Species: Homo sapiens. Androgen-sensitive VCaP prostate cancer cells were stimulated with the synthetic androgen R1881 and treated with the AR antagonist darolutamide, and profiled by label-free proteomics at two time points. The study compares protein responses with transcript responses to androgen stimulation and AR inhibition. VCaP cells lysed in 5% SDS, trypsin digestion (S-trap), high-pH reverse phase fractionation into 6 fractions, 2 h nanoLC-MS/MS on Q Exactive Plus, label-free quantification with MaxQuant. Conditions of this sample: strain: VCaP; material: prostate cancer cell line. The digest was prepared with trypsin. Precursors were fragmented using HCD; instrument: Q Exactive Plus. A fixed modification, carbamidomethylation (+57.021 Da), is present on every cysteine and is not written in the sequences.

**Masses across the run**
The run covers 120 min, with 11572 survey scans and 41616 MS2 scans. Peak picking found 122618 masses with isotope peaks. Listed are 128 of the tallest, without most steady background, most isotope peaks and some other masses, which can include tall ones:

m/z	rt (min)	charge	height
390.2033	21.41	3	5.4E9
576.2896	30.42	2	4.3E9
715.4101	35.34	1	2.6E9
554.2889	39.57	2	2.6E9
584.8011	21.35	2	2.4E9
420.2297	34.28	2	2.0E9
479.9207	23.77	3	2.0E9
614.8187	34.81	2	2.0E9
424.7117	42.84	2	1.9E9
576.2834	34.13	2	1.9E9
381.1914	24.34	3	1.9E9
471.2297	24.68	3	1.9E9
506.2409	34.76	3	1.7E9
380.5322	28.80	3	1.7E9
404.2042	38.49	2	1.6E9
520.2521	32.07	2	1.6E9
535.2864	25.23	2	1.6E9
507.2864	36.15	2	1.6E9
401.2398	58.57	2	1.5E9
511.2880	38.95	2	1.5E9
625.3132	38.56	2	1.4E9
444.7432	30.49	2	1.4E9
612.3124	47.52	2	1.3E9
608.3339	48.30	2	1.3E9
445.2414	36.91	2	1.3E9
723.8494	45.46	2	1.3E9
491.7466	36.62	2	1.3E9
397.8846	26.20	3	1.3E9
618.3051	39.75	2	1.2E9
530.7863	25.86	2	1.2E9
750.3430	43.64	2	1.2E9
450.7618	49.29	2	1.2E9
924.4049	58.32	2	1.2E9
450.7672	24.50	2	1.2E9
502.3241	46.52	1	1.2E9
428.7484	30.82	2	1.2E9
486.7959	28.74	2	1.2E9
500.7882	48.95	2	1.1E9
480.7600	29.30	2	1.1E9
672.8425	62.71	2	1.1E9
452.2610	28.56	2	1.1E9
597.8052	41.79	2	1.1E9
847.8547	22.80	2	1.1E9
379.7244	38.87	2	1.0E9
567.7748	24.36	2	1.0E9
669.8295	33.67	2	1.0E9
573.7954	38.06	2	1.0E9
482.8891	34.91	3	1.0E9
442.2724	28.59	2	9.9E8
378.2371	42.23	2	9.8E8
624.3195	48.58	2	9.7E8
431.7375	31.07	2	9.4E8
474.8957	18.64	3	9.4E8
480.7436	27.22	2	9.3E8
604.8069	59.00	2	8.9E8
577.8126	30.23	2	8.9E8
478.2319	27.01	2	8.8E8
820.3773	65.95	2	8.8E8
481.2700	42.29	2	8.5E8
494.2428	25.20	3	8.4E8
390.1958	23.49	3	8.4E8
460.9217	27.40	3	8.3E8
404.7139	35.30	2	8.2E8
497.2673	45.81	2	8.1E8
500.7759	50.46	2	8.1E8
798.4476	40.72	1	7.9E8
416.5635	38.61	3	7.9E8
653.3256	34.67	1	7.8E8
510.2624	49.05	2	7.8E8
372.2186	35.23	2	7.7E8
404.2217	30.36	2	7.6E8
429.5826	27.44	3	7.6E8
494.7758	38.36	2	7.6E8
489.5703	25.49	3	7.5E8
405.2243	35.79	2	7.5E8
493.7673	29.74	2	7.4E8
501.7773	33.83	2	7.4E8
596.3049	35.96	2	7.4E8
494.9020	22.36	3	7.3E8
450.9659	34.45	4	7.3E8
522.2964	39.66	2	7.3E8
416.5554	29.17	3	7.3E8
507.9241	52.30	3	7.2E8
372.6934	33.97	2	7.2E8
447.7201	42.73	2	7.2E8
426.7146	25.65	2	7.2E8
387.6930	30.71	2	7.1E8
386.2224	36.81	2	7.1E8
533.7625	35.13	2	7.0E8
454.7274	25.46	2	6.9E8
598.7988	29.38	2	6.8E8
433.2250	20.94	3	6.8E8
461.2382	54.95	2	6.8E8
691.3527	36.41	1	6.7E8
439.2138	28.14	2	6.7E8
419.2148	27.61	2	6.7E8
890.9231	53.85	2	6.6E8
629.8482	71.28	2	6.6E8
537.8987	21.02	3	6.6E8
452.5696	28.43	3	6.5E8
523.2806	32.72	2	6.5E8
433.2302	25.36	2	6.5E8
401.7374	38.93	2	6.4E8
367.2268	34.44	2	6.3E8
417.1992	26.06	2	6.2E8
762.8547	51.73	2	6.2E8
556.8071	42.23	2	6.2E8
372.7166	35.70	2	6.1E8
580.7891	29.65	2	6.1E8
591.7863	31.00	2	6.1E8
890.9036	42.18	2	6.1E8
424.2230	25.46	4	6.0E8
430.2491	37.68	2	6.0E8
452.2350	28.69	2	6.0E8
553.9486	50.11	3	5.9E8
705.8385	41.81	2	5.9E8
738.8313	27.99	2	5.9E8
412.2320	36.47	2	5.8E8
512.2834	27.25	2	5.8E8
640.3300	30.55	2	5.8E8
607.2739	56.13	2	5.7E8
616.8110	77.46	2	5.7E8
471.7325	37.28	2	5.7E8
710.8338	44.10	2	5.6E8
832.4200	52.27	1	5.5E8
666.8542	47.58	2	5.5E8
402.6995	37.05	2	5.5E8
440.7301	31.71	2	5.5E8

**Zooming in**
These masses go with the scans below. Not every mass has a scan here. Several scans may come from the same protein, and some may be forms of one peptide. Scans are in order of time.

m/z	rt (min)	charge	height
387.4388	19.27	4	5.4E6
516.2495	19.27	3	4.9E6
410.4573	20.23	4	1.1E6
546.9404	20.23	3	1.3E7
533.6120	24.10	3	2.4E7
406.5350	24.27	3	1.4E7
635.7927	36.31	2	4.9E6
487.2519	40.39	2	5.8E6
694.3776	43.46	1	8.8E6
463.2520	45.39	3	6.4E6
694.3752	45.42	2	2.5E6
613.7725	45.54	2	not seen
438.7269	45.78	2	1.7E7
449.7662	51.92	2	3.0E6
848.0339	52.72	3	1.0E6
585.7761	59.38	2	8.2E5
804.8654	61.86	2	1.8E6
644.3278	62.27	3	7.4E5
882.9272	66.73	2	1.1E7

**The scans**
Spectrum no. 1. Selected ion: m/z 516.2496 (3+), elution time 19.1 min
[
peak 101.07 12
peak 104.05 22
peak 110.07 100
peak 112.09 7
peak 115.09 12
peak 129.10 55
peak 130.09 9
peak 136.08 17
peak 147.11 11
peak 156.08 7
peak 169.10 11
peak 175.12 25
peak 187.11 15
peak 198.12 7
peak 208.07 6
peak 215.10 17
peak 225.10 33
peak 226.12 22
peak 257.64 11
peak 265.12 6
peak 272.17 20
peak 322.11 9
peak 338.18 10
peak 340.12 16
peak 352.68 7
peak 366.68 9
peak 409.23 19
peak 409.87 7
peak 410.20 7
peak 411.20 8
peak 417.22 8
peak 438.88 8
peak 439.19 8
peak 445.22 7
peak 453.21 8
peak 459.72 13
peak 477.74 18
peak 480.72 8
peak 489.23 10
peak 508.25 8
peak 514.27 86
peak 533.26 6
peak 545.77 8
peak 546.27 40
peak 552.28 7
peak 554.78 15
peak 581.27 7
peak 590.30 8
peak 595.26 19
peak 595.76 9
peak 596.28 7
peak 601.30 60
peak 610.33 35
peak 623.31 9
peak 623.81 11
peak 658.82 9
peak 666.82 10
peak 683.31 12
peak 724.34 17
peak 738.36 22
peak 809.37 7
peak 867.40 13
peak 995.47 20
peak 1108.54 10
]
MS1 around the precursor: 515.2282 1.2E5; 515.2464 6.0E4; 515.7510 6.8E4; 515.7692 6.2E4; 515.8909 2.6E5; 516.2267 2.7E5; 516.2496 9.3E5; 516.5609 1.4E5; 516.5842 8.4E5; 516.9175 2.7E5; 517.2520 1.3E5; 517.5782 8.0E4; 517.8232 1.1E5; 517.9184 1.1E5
What it could be:
1. VDSHLQEHSPNQR (prob. 99%)
Source protein: Zinc finger protein 614 (ZNF614, Q8N883)
Annotated peaks: imm. Q = 101.07; imm. H = 110.07; imm. R-17 = 112.09; y(1) = 175.12; a(2) = 187.11; b(2) = 215.10; int(SH) = 225.10; y(4)^2 = 257.64; int(DSH-18) = 322.11; int(SHL) = 338.18; int(DSH) = 340.12; a(4) = 411.20; y(3) = 417.22; b(4) = 439.19; int(DSHL) = 453.21; y(8)-18^2 = 489.23; int(HLQE) = 508.25; y(4) = 514.27; y(9)-18^2 = 545.77; y(9)-17^2 = 546.27; b(5) = 552.28; y(9)^2 = 554.78; y(5) = 601.30; y(10)^2 = 623.31; y(10)^2 M+1 = 623.81; y(11)^2 = 666.82; y(12)^2 = 724.34; y(6) = 738.36; b(7) = 809.37; y(7) = 867.40; y(8) = 995.47; y(9) = 1108.54

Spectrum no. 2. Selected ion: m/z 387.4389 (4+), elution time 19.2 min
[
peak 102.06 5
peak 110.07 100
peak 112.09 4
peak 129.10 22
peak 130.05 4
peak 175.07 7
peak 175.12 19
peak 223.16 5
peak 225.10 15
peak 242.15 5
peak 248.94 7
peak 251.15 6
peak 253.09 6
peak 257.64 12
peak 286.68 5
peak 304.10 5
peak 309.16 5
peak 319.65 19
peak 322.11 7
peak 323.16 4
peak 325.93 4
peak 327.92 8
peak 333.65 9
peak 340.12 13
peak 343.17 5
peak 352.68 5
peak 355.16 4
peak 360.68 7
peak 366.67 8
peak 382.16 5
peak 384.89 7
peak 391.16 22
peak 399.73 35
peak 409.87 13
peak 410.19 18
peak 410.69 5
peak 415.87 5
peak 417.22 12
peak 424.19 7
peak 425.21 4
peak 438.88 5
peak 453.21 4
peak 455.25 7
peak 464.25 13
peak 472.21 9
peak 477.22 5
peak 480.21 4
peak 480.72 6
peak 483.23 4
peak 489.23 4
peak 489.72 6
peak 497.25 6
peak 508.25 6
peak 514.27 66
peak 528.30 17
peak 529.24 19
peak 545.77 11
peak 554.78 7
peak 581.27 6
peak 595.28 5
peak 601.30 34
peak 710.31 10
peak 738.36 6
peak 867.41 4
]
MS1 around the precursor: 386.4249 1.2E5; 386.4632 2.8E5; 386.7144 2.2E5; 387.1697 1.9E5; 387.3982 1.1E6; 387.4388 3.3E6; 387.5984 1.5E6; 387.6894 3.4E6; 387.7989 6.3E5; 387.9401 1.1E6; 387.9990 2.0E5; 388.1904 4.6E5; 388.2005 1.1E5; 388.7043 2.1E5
The same neutral mass as scan 1, at another charge and at about the same time. The peaks in common include that scan's y(1), y(3), y(4), y(4)^2, y(5), y(6), y(7) and y(9)^2.
What it could be:
1. VDSHLQEHSPNQR (prob. 99%)
Source protein: Zinc finger protein 614 (ZNF614, Q8N883)
Annotated peaks: imm. E = 102.06; imm. H = 110.07; imm. R-17 = 112.09; y(1) = 175.12; int(HL-28) = 223.16; int(SH) = 225.10; int(LQ) = 242.15; int(HL) = 251.15; y(4)^2 = 257.64; int(DSH-18) = 322.11; int(DSH) = 340.12; y(6)-18^2 = 360.68; y(10)^3 = 415.87; y(3) = 417.22; y(7)-18^2 = 425.21; int(DSHL) = 453.21; y(12)^3 = 483.23; y(8)-18^2 = 489.23; y(8)-17^2 = 489.72; y(4)-17 = 497.25; int(HLQE) = 508.25; y(4) = 514.27; y(9)-18^2 = 545.77; y(9)^2 = 554.78; y(5) = 601.30; y(6) = 738.36; y(7) = 867.41

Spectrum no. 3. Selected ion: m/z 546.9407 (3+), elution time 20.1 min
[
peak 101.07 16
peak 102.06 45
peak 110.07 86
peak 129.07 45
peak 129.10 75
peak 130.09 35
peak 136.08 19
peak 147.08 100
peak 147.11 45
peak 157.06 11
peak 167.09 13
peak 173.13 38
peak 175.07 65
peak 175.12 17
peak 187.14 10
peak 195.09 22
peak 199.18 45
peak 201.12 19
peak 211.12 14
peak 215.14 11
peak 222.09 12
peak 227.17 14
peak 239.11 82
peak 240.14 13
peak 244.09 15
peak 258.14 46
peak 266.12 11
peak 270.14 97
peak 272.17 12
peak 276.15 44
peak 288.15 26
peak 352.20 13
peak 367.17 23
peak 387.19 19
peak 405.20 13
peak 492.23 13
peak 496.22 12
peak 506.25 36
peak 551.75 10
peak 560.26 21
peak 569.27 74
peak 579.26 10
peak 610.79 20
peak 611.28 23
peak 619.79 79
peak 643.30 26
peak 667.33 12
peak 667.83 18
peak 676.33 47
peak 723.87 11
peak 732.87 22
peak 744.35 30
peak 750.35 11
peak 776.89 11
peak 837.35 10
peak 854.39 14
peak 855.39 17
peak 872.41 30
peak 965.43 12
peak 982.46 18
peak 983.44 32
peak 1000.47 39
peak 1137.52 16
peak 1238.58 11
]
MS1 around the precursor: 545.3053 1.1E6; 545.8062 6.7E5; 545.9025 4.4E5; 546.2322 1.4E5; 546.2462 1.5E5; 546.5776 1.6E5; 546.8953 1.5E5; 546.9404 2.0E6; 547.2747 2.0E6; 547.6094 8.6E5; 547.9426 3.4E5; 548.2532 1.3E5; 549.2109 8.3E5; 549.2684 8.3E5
What it could be:
1. SSLITHQQTHTEEK (prob. 99%)
Source protein: Zinc finger protein 614 (ZNF614, Q8N883)
Annotated peaks: imm. Q = 101.07; imm. E = 102.06; imm. H = 110.07; y(1)-18 = 129.10; y(1)-17 = 130.09; a(2) = 147.08; y(1) = 147.11; b(2)-18 = 157.06; int(SL-28) = 173.13; b(2) = 175.07; int(IT-28) = 187.14; int(LI-28) = 199.18; int(SL) = 201.12; int(TH-28) = 211.12; int(IT) = 215.14; int(LI) = 227.17; int(TH) = 239.11; y(2)-18 = 258.14; int(HQ) = 266.12; b(3)-18 = 270.14; y(2) = 276.15; b(3) = 288.15; int(ITH) = 352.20; int(THQ) = 367.17; y(3)-18 = 387.19; y(3) = 405.20; y(8)-17^2 = 492.23; y(4) = 506.25; y(9)-18^2 = 560.26; y(9)^2 = 569.27; y(10)-18^2 = 610.79; y(10)-17^2 = 611.28; y(10)^2 = 619.79; y(5) = 643.30; y(11)-18^2 = 667.33; y(11)-18^2 M+1 = 667.83; y(11)^2 = 676.33; y(12)-18^2 = 723.87; y(12)^2 = 732.87; y(6) = 744.35; y(7)-17 = 855.39; y(7) = 872.41; y(8)-18 = 982.46; y(8)-17 = 983.44; y(8) = 1000.47; y(9) = 1137.52; y(10) = 1238.58

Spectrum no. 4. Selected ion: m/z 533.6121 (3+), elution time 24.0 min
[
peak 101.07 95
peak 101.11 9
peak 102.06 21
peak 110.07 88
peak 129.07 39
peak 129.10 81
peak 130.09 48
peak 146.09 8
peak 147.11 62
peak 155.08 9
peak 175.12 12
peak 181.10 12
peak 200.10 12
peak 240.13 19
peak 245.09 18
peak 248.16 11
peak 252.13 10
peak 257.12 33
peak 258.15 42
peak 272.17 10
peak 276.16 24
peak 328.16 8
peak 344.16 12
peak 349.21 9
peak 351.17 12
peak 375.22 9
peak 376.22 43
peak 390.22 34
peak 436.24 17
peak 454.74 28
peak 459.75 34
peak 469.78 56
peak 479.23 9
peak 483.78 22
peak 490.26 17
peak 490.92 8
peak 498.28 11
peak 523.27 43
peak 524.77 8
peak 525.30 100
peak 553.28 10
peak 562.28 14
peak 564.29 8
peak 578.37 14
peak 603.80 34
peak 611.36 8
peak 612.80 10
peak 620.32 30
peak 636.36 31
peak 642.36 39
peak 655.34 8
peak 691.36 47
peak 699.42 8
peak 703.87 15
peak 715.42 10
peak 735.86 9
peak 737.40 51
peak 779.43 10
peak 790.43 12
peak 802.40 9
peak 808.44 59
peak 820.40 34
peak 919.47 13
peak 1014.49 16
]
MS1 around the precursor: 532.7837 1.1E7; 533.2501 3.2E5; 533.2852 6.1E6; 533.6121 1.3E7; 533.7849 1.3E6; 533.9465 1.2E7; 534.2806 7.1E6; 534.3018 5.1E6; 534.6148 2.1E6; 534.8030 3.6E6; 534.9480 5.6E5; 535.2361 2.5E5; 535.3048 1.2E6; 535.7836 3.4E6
What it could be:
1. KPM[Oxidation]VLGHEASGTVEK (prob. 99%)
Source protein: Sorbitol dehydrogenase (SORD, Q00796)
Annotated peaks: a(1) = 101.11; imm. E = 102.06; imm. H = 110.07; y(1)-18 = 129.10; y(1)-17 = 130.09; y(1) = 147.11; y(2)-18 = 258.15; y(2) = 276.16; int(PM[Oxidation]V) = 344.16; y(3) = 375.22; b(7)^2 = 390.22; b(8)^2 = 454.74; y(9)^2 = 479.23; b(9)^2 = 490.26; y(14)^3 = 490.92; b(10)-18^2 = 524.77; b(11)-18^2 = 553.28; b(11)^2 = 562.28; y(11)^2 = 564.29; b(6)-64 = 578.37; b(12)-18^2 = 603.80; b(12)^2 = 612.80; y(6) = 620.32; b(6) = 642.36; y(7) = 691.36; y(14)-64^2 = 703.87; b(7)-64 = 715.42; y(14)^2 = 735.86; b(7) = 779.43; y(8)-18 = 802.40; y(8) = 820.40; y(10) = 1014.49
Further peaks fit a co-eluting peptide: GAQATLSSTTK, 2+, precursor 532.78. Ions: b(2) = 129.07; y(2) = 248.16; b(3) = 257.12; b(4) = 328.16; y(3) = 349.21; y(4) = 436.24; y(5) = 523.27; y(6) = 636.36; y(7) = 737.40; y(8) = 808.44

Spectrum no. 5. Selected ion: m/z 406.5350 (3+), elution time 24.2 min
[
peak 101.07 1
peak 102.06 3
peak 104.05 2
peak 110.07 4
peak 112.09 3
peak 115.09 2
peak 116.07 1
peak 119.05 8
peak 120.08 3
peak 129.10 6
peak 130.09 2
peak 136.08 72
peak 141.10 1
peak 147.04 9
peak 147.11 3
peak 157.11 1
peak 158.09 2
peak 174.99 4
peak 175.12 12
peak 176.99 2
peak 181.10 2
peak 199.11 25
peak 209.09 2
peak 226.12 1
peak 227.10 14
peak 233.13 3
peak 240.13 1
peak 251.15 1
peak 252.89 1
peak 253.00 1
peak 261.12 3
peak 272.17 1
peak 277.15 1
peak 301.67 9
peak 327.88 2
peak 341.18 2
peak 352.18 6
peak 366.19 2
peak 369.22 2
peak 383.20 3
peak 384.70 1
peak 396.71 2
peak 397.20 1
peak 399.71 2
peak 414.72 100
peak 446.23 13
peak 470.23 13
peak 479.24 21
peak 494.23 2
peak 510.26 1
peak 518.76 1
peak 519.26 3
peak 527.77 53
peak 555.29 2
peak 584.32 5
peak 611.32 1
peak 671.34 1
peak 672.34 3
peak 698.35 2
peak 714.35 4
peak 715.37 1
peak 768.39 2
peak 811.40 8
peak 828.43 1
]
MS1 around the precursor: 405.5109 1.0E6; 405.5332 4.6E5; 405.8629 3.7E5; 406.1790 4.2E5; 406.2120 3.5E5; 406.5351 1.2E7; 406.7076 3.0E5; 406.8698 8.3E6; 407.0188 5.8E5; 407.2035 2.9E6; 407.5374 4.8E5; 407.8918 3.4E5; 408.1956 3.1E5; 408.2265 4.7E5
What it could be:
1. YPEPERPSSR (prob. 99%)
Source protein: Protein transport protein Sec16A (SEC16A, O15027)
Annotated peaks: imm. E = 102.06; imm. R-17 = 112.09; imm. Y = 136.08; y(1)-18 = 157.11; y(1)-17 = 158.09; y(1) = 175.12; int(PE-28) = 199.11; int(PE-18) = 209.09; int(PE) = 227.10; a(2) = 233.13; b(2) = 261.12; y(5)^2 = 301.67; y(9)^3 = 352.18; int(PER) = 383.20; y(7)^2 = 414.72; y(4) = 446.23; y(8)-18^2 = 470.23; y(8)^2 = 479.24; y(9)-18^2 = 518.76; y(9)-17^2 = 519.26; y(9)^2 = 527.77; y(6)-17 = 714.35; y(7)-17 = 811.40; y(7) = 828.43

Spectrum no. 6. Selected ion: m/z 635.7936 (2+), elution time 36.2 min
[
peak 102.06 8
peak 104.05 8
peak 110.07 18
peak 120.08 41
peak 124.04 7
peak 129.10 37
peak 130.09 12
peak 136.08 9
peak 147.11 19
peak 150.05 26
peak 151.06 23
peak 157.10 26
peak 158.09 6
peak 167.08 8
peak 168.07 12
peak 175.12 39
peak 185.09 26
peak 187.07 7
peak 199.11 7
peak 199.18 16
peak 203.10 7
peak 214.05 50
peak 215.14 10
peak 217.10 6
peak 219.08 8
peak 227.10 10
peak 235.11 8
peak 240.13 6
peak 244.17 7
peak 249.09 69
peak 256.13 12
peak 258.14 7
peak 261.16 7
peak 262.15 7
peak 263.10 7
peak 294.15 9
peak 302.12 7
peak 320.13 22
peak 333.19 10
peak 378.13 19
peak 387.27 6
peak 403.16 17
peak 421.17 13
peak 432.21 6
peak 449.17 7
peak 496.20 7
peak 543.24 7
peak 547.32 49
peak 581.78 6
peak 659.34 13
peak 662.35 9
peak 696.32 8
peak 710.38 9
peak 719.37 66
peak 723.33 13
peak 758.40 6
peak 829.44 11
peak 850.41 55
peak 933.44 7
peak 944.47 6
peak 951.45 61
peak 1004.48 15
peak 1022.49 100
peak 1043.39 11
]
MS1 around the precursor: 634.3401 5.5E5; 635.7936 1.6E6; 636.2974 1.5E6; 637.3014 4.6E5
What it could be:
1. TM[Oxidation]ATMGDTLASR (prob. 99%)
Source protein: Protein transport protein Sec16A (SEC16A, O15027)
Annotated peaks: imm. M = 104.05; y(1)-17 = 158.09; y(1) = 175.12; b(2)-64 = 185.09; int(TL) = 215.14; int(M[Oxidation]A) = 219.08; b(2) = 249.09; b(3)-64 = 256.13; y(2) = 262.15; b(3)-18 = 302.12; b(3) = 320.13; y(3) = 333.19; b(4)-18 = 403.16; b(4) = 421.17; y(5) = 547.32; y(6) = 662.35; y(7) = 719.37; y(8) = 850.41; y(9)-18 = 933.44; y(9) = 951.45; y(10)-18 = 1004.48; y(10) = 1022.49

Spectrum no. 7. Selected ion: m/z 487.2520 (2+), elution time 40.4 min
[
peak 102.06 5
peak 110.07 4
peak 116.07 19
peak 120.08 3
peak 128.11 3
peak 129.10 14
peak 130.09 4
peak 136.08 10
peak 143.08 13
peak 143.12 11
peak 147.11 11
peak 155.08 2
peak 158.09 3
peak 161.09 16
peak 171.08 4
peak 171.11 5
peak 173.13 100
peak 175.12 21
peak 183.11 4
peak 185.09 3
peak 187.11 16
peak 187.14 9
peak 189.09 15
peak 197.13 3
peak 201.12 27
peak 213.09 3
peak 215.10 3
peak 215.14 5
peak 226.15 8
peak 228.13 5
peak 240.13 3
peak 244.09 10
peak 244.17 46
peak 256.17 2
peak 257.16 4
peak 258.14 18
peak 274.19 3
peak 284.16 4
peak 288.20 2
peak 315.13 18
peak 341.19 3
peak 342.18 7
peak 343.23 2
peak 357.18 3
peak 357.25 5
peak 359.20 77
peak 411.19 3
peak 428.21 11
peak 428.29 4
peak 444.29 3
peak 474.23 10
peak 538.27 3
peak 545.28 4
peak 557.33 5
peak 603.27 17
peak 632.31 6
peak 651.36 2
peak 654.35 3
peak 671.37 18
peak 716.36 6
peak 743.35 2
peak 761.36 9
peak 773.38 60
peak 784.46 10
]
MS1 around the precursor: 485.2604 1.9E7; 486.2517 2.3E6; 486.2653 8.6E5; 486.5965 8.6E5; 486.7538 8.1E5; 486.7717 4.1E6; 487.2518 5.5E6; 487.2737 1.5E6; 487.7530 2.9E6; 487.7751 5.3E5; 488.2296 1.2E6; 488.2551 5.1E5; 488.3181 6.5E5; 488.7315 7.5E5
What it could be:
1. SLGLEDPSR (prob. 99%)
Source protein: DDB1- and CUL4-associated factor 6 (DCAF6, Q58WW2)
Annotated peaks: imm. E = 102.06; int(LG-28) = 143.12; y(1)-17 = 158.09; int(LG) = 171.11; a(2) = 173.13; y(1) = 175.12; b(2)-18 = 183.11; int(PS) = 185.09; b(2) = 201.12; int(DP) = 213.09; b(3)-18 = 240.13; b(3) = 258.14; y(3)-18 = 341.19; y(3)-17 = 342.18; y(3) = 359.20; y(4) = 474.23; y(5) = 603.27; y(6) = 716.36; y(7) = 773.38
Further peaks fit a co-eluting peptide: STINEALPK, 2+, precursor 486.77. Ions: y(1) = 147.11; b(2) = 189.09; y(2) = 244.17; y(3) = 357.25; y(4) = 428.29; y(5) = 557.33; y(6) = 671.37; y(7) = 784.46

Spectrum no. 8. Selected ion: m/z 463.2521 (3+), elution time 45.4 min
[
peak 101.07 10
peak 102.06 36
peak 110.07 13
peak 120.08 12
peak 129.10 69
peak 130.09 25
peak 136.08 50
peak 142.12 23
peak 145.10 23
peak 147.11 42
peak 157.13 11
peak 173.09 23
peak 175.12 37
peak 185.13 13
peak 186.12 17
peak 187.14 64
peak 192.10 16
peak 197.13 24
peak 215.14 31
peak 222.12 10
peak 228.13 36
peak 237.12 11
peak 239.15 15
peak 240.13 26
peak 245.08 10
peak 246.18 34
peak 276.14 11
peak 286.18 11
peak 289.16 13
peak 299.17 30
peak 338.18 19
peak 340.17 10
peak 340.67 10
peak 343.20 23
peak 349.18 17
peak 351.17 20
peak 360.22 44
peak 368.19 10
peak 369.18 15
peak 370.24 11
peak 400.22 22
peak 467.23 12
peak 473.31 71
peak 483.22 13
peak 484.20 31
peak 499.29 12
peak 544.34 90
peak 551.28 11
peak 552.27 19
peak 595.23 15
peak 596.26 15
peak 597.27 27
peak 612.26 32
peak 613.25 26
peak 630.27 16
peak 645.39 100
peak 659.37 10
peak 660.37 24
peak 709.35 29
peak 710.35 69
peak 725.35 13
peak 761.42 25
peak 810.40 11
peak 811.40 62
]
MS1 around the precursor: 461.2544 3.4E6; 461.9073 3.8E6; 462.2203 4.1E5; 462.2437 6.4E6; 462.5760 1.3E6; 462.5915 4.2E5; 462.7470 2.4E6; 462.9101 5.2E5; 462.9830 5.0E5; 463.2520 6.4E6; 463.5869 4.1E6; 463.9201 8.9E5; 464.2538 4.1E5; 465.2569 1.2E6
What it could be:
1. QKEDELTALNVK (prob. 99%)
Source protein: Mediator of RNA polymerase II transcription subunit 12 (MED12, Q93074)
Annotated peaks: a(1) = 101.07; imm. E = 102.06; b(2)-18^2 = 120.08; y(1)-18 = 129.10; y(1)-17 = 130.09; y(1) = 147.11; b(2)-18 = 239.15; b(2)-17 = 240.13; y(2) = 246.18; int(LTA) = 286.18; int(ALN) = 299.17; y(3)-17 = 343.20; y(3) = 360.22; b(3)-18 = 368.19; b(3)-17 = 369.18; int(TALN) = 400.22; y(4) = 473.31; b(4)-18 = 483.22; b(4)-17 = 484.20; y(5) = 544.34; b(5)-18 = 612.26; b(5)-17 = 613.25; b(5) = 630.27; y(6) = 645.39; b(6)-18 = 725.35

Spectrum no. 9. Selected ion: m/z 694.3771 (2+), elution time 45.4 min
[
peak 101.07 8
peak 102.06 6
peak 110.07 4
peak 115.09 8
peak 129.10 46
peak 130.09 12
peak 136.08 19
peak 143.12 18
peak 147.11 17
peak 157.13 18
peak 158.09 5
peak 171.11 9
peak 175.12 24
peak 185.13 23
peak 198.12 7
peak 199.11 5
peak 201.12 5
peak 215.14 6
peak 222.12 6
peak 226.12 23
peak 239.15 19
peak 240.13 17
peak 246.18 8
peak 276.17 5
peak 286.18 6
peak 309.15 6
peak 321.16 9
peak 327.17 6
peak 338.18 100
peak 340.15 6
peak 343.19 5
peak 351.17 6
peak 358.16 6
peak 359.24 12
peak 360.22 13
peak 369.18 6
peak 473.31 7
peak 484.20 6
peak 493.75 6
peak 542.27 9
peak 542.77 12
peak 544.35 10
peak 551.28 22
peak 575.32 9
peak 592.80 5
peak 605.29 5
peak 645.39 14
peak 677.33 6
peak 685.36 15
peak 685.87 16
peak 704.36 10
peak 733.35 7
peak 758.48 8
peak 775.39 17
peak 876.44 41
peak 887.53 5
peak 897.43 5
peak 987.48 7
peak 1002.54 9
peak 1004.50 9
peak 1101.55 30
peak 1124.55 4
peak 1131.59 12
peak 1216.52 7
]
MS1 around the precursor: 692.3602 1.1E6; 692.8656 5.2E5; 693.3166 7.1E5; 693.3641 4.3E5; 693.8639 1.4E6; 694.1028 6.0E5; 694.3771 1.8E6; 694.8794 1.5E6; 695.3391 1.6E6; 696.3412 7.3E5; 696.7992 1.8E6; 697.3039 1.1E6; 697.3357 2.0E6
Same neutral mass as scan 8, at another charge and at about the same time. Recurring here: scan 8's y(1), y(2), y(3), y(4), y(5) and y(6).
What it could be:
1. QKEDELTALNVK (prob. 99%)
Source protein: Mediator of RNA polymerase II transcription subunit 12 (MED12, Q93074)
Annotated peaks: a(1) = 101.07; imm. E = 102.06; y(1)-18 = 129.10; y(1)-17 = 130.09; y(1) = 147.11; b(2)-18 = 239.15; b(2)-17 = 240.13; y(2) = 246.18; int(DEL-18) = 340.15; y(3)-17 = 343.19; int(DEL) = 358.16; y(3) = 360.22; b(3)-17 = 369.18; y(4) = 473.31; b(4)-17 = 484.20; y(5) = 544.35; y(6) = 645.39; precursor-18^2 = 685.36; precursor-18^2 M+1 = 685.87; y(7) = 758.48; b(8)-18 = 897.43; y(9) = 1002.54; b(10)-18 = 1124.55; y(10) = 1131.59
Further peaks fit a co-eluting peptide: ALTPQTAETDAIR, 2+, precursor 693.87. Ions: y(1) = 175.12; b(2) = 185.13; b(3) = 286.18; y(3) = 359.24; y(5) = 575.32; y(6) = 704.36; y(7) = 775.39; y(8) = 876.44; y(9) = 1004.50; y(10) = 1101.55

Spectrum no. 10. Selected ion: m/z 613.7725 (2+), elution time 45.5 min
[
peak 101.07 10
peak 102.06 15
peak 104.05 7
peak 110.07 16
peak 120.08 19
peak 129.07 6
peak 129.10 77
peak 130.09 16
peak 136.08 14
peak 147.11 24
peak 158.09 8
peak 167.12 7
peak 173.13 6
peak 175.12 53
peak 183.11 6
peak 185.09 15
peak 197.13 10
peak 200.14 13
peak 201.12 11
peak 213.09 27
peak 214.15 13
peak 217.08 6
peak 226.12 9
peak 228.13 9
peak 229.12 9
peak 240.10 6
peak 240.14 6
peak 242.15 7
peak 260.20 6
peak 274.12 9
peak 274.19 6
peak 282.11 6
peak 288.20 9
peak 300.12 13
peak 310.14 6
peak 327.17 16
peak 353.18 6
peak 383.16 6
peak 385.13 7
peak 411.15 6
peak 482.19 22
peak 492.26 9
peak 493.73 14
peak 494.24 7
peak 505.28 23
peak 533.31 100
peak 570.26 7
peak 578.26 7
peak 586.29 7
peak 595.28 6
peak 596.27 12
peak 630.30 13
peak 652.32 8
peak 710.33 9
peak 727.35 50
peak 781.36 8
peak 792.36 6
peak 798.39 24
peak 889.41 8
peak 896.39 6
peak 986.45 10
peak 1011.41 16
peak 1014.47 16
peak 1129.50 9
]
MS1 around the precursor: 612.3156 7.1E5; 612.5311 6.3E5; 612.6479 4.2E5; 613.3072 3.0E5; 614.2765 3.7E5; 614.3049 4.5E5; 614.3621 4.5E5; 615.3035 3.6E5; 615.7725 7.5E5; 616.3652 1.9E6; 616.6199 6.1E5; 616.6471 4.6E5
What it could be:
1. PDSEAPPGWDR (prob. 99%)
Source protein: Protein transport protein Sec16A (SEC16A, O15027)
Annotated peaks: imm. E = 102.06; y(1)-17 = 158.09; y(1) = 175.12; a(2) = 185.09; b(2) = 213.09; b(3)-18 = 282.11; b(3) = 300.12; b(4)-18 = 411.15; b(5)-18 = 482.19; y(5) = 630.30; y(6)-17 = 710.33; y(6) = 727.35; y(7)-17 = 781.36; y(7) = 798.39; y(9) = 1014.47; y(10) = 1129.50

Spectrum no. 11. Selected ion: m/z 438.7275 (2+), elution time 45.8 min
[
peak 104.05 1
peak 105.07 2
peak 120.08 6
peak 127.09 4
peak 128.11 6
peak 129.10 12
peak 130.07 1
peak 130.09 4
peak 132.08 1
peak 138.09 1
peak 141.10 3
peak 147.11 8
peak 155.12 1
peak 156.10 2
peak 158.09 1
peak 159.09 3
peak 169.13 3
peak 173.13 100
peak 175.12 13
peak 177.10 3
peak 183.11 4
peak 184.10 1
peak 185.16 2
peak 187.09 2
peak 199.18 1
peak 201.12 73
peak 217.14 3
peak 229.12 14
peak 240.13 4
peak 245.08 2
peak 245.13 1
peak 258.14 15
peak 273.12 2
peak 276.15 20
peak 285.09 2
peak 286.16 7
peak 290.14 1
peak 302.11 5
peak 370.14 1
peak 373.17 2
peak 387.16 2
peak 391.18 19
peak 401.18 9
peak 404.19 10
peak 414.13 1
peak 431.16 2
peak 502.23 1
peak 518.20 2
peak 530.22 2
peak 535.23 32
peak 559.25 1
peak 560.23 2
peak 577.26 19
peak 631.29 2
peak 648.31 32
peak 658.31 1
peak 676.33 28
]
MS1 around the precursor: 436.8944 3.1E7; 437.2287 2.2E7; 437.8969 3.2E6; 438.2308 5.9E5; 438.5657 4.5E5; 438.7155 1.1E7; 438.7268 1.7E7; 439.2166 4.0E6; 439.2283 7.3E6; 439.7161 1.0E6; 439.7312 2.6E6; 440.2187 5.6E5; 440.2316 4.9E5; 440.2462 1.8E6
What it could be:
1. SIVWDEK (prob. 99%)
Source protein: Protein transport protein Sec16A (SEC16A, O15027)
Annotated peaks: y(1)-18 = 129.10; y(1)-17 = 130.09; y(1) = 147.11; imm. W = 159.09; a(2) = 173.13; b(2)-18 = 183.11; b(2) = 201.12; int(DE) = 245.08; y(2)-18 = 258.14; y(2) = 276.15; int(VW) = 286.16; int(WD) = 302.11; y(3)-18 = 373.17; y(3) = 391.18; int(VWD) = 401.18; int(WDE) = 431.16; int(VWDE) = 530.22; y(4)-18 = 559.25; y(4)-17 = 560.23; y(4) = 577.26; y(5)-18 = 658.31; y(5) = 676.33

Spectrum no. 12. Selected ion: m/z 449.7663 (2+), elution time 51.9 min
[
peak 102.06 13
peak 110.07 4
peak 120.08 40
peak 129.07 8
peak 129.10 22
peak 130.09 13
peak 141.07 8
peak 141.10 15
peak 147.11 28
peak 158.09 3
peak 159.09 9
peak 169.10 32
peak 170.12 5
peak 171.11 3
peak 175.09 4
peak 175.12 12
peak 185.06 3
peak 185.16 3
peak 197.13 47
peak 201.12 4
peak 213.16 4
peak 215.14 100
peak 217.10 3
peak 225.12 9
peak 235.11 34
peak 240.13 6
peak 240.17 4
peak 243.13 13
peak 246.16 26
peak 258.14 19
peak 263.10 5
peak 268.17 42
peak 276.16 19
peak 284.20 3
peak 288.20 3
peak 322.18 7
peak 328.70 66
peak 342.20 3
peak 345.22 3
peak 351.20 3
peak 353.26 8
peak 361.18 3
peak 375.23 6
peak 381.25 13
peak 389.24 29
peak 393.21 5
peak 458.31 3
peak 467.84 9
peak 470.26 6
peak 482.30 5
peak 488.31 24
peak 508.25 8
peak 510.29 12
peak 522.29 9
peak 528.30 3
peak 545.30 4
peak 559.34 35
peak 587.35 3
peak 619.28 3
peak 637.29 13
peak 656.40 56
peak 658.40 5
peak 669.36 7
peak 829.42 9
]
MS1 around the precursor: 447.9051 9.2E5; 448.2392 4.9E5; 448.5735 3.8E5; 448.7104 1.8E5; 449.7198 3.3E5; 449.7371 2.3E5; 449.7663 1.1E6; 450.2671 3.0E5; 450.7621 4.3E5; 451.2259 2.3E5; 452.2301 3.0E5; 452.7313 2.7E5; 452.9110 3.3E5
What it could be:
1. ELPAVLEK (prob. 99%)
Source protein: Ribitol-5-phosphate xylosyltransferase 1 (RXYLT1, Q9Y2B1)
Annotated peaks: a(1) = 102.06; y(1)-18 = 129.10; y(1)-17 = 130.09; int(PA-28) = 141.10; y(1) = 147.11; int(PA) = 169.10; int(AV) = 171.11; int(VL-28) = 185.16; int(VL) = 213.16; a(2) = 215.14; b(2)-18 = 225.12; b(2) = 243.13; y(2)-18 = 258.14; int(PAV) = 268.17; y(2) = 276.16; int(AVL) = 284.20; b(3)-18 = 322.18; y(6)^2 = 328.70; int(VLE) = 342.20; int(LPAV) = 381.25; y(3) = 389.24; b(4)-18 = 393.21; a(5) = 482.30; y(4) = 488.31; b(5) = 510.29; y(5) = 559.34; y(6) = 656.40

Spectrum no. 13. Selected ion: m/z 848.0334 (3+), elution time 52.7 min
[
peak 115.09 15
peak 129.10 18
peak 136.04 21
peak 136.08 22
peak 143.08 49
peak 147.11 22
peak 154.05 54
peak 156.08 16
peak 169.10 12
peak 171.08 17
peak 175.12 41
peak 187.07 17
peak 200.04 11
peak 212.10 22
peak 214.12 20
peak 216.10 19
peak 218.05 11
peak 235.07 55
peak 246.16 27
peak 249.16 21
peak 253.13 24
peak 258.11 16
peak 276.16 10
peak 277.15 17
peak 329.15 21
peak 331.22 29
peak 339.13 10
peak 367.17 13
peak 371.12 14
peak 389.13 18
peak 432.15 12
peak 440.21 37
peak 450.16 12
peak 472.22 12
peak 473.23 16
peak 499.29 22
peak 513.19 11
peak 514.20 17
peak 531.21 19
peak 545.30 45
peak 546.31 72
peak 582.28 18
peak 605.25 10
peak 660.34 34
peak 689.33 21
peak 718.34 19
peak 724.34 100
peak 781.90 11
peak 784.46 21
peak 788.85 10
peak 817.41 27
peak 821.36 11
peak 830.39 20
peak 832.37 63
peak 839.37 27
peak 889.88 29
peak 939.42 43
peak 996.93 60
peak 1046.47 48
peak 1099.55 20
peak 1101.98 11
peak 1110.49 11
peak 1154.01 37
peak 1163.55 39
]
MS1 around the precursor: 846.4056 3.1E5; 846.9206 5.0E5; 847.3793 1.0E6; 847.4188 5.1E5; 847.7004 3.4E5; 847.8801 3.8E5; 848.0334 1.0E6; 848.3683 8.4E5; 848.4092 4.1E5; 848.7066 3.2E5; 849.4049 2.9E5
What it could be:
1. SM[Oxidation]SQVDVDSGIENMEVDENDRR picked at isotope +1 (prob. 99%)
Source protein: Ubiquitin conjugation factor E4 B (UBE4B, O95155)
Annotated peaks: b(2)-64 = 171.08; y(1) = 175.12; b(2) = 235.07; b(3)-64 = 258.11; y(2) = 331.22; b(4)-18 = 432.15; y(5) = 689.33; y(13)^2 = 788.85; y(14)^2 = 832.37; y(15)^2 = 889.88; y(16)^2 = 939.42; y(17)^2 = 996.93; y(18)^2 = 1046.47; y(19)-17^2 = 1101.98; y(19)^2 = 1110.49; y(20)^2 = 1154.01

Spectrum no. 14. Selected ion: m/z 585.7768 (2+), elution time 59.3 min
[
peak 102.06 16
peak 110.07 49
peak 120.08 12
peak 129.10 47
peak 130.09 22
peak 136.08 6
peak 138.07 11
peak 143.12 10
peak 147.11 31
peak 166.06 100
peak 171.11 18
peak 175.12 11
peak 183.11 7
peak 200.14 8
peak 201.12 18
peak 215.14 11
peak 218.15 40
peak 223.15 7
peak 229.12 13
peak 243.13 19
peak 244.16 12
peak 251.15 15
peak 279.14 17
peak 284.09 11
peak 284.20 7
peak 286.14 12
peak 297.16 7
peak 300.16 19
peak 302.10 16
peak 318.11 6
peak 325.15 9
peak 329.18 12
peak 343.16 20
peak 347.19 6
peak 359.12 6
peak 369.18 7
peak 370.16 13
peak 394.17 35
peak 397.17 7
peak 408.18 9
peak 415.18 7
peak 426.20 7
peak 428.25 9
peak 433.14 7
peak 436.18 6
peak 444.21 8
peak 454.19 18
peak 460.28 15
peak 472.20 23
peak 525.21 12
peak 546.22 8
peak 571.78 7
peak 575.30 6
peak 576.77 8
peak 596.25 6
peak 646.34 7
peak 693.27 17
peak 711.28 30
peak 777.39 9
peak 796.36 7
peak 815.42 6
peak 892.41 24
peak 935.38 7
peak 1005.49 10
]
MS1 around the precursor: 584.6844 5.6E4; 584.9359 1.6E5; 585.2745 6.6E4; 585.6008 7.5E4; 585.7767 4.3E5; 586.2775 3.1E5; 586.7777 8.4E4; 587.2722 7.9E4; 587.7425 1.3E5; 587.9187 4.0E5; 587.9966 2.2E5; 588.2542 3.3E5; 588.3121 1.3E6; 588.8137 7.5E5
What it could be:
1. [Formyl]-HLDMADLEAK (prob. 90%)
Source protein: 2-amino-3-ketobutyrate coenzyme A ligase, mitochondrial (GCAT, O75600)
Annotated peaks: imm. E = 102.06; imm. H = 110.07; y(1)-18 = 129.10; y(1)-17 = 130.09; a(1) = 138.07; y(1) = 147.11; b(1) = 166.06; y(2)-18 = 200.14; y(2)-17 = 201.12; int(LE-28) = 215.14; y(2) = 218.15; int(LD) = 229.12; int(LE) = 243.13; a(2) = 251.15; b(2) = 279.14; int(ADL) = 300.16; int(DMA) = 318.11; y(3)-18 = 329.18; y(3) = 347.19; b(3) = 394.17; int(DMAD) = 433.14; y(4) = 460.28; b(4) = 525.21; y(5) = 575.30; precursor-18^2 = 576.77; b(5) = 596.25; y(6) = 646.34; b(6)-18 = 693.27; b(6) = 711.28; y(7) = 777.39; y(8) = 892.41; b(8)-18 = 935.38; y(9) = 1005.49

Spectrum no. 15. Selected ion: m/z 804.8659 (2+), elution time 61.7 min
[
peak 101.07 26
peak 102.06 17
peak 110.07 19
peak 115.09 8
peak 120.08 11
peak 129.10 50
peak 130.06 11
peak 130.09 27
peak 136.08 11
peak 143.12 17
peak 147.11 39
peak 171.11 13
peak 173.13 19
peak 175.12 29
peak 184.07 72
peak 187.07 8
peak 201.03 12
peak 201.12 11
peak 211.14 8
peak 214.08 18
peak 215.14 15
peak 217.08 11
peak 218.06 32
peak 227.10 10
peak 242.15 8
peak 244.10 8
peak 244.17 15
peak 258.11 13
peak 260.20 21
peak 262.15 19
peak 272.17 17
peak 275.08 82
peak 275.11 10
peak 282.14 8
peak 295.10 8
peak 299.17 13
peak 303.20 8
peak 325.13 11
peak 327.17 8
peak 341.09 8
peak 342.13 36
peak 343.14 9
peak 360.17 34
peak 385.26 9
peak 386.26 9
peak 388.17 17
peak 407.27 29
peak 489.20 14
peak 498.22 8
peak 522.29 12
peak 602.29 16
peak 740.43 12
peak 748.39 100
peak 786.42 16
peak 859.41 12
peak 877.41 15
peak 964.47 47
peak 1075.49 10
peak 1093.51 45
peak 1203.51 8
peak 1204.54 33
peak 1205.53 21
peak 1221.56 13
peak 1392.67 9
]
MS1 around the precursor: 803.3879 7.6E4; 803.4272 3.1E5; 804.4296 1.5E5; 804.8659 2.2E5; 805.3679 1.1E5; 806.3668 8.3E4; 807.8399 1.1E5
What it could be:
1. GCGLQESEPEDFLK (prob. 99%)
Source protein: Cyclic AMP-responsive element-binding protein 3-like protein 4 (CREB3L4, Q8TEY5)
Annotated peaks: imm. Q = 101.07; imm. E = 102.06; imm. F = 120.08; y(1)-18 = 129.10; y(1)-17 = 130.09; int(GL-28) = 143.12; y(1) = 147.11; int(GL) = 171.11; int(ES) = 217.08; b(2) = 218.06; int(EP) = 227.10; int(LQ) = 242.15; int(QE) = 258.11; y(2) = 260.20; b(3) = 275.08; int(GLQ) = 299.17; a(4) = 360.17; b(4) = 388.17; y(3) = 407.27; int(PEDF) = 489.20; b(5)-18 = 498.22; y(4) = 522.29; y(10)-18^2 = 602.29; y(6) = 748.39; y(8) = 964.47; y(9)-18 = 1075.49; y(9) = 1093.51; y(10)-17 = 1204.54; y(10) = 1221.56

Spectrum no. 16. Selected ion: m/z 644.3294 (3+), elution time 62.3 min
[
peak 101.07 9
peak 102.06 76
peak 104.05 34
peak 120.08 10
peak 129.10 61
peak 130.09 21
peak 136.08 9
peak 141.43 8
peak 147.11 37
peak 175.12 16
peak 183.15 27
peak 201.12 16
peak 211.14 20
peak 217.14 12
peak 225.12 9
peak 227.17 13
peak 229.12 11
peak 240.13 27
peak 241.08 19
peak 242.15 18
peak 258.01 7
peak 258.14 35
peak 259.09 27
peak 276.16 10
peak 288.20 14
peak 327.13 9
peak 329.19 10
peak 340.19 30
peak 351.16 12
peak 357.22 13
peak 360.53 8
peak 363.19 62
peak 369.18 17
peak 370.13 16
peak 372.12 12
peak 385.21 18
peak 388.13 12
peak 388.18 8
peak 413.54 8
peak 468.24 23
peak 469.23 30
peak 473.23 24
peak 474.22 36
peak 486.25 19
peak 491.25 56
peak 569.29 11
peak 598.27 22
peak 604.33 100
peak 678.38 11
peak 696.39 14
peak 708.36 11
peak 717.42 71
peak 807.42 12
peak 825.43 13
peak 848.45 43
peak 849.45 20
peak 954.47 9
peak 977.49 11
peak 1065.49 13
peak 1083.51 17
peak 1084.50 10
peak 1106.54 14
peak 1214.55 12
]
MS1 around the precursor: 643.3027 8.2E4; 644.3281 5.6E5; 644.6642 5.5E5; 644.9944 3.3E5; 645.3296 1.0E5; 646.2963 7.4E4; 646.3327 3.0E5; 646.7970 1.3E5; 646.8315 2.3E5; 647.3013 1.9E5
What it could be:
1. EKEVPLEEEMLIQSEK (prob. 99%)
Source protein: Caprin-2 (CAPRIN2, Q6IMN6)
Annotated peaks: imm. Q = 101.07; a(1) = 102.06; imm. M = 104.05; y(1)-18 = 129.10; y(1)-17 = 130.09; y(1) = 147.11; int(PL-28) = 183.15; int(EV-28) = 201.12; int(PL) = 211.14; int(LI) = 227.17; int(EV) = 229.12; b(2)-18 = 240.13; int(EE-18) = 241.08; int(IQ) = 242.15; b(2) = 258.14; int(EE) = 259.09; y(2) = 276.16; b(6)-17^2 = 340.19; y(3) = 363.19; b(3)-18 = 369.18; int(EEE-18) = 370.13; int(EEE) = 388.13; b(4)-18 = 468.24; b(4)-17 = 469.23; y(4)-18 = 473.23; y(4)-17 = 474.22; b(4) = 486.25; y(4) = 491.25; int(PLEEE) = 598.27; y(5) = 604.33; b(6)-18 = 678.38; b(6) = 696.39; y(6) = 717.42; b(7)-18 = 807.42; b(7) = 825.43; y(7) = 848.45; b(8) = 954.47; y(8) = 977.49; b(9)-18 = 1065.49; b(9) = 1083.51; y(9) = 1106.54; b(10) = 1214.55

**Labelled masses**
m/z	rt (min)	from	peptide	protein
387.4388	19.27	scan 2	VDSHLQEHSPNQR	ZNF614
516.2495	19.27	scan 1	VDSHLQEHSPNQR	ZNF614
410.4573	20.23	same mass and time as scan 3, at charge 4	SSLITHQQTHTEEK	ZNF614
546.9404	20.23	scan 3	SSLITHQQTHTEEK	ZNF614
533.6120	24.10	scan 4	KPM[Oxidation]VLGHEASGTVEK	SORD
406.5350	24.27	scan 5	YPEPERPSSR	SEC16A
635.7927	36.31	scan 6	TM[Oxidation]ATMGDTLASR	SEC16A
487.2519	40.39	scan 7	SLGLEDPSR	DCAF6
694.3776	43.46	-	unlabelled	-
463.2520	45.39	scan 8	QKEDELTALNVK	MED12
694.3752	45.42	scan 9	QKEDELTALNVK	MED12
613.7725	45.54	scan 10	PDSEAPPGWDR	SEC16A
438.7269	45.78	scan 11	SIVWDEK	SEC16A
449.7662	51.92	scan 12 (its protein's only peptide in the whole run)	ELPAVLEK	RXYLT1 (rests on one peptide)
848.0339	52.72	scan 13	SM[Oxidation]SQVDVDSGIENMEVDENDRR picked at isotope +1	UBE4B
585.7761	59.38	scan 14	[Formyl]-HLDMADLEAK	GCAT
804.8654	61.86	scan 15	GCGLQESEPEDFLK	CREB3L4
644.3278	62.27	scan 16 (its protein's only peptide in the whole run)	EKEVPLEEEMLIQSEK	CAPRIN2 (rests on one peptide)
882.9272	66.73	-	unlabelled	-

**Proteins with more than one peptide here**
- Scans 1, 2 and 3: 2 peptides of Zinc finger protein 614 (ZNF614, Q8N883). These scans cover residues 84-96 and 272-285 of its 585 residues.
- Scans 5, 6, 10 and 11: 4 peptides of Protein transport protein Sec16A (SEC16A, O15027). These scans cover residues 1215-1224, 1722-1733, 2060-2070 and 2130-2136 of its 2357 residues.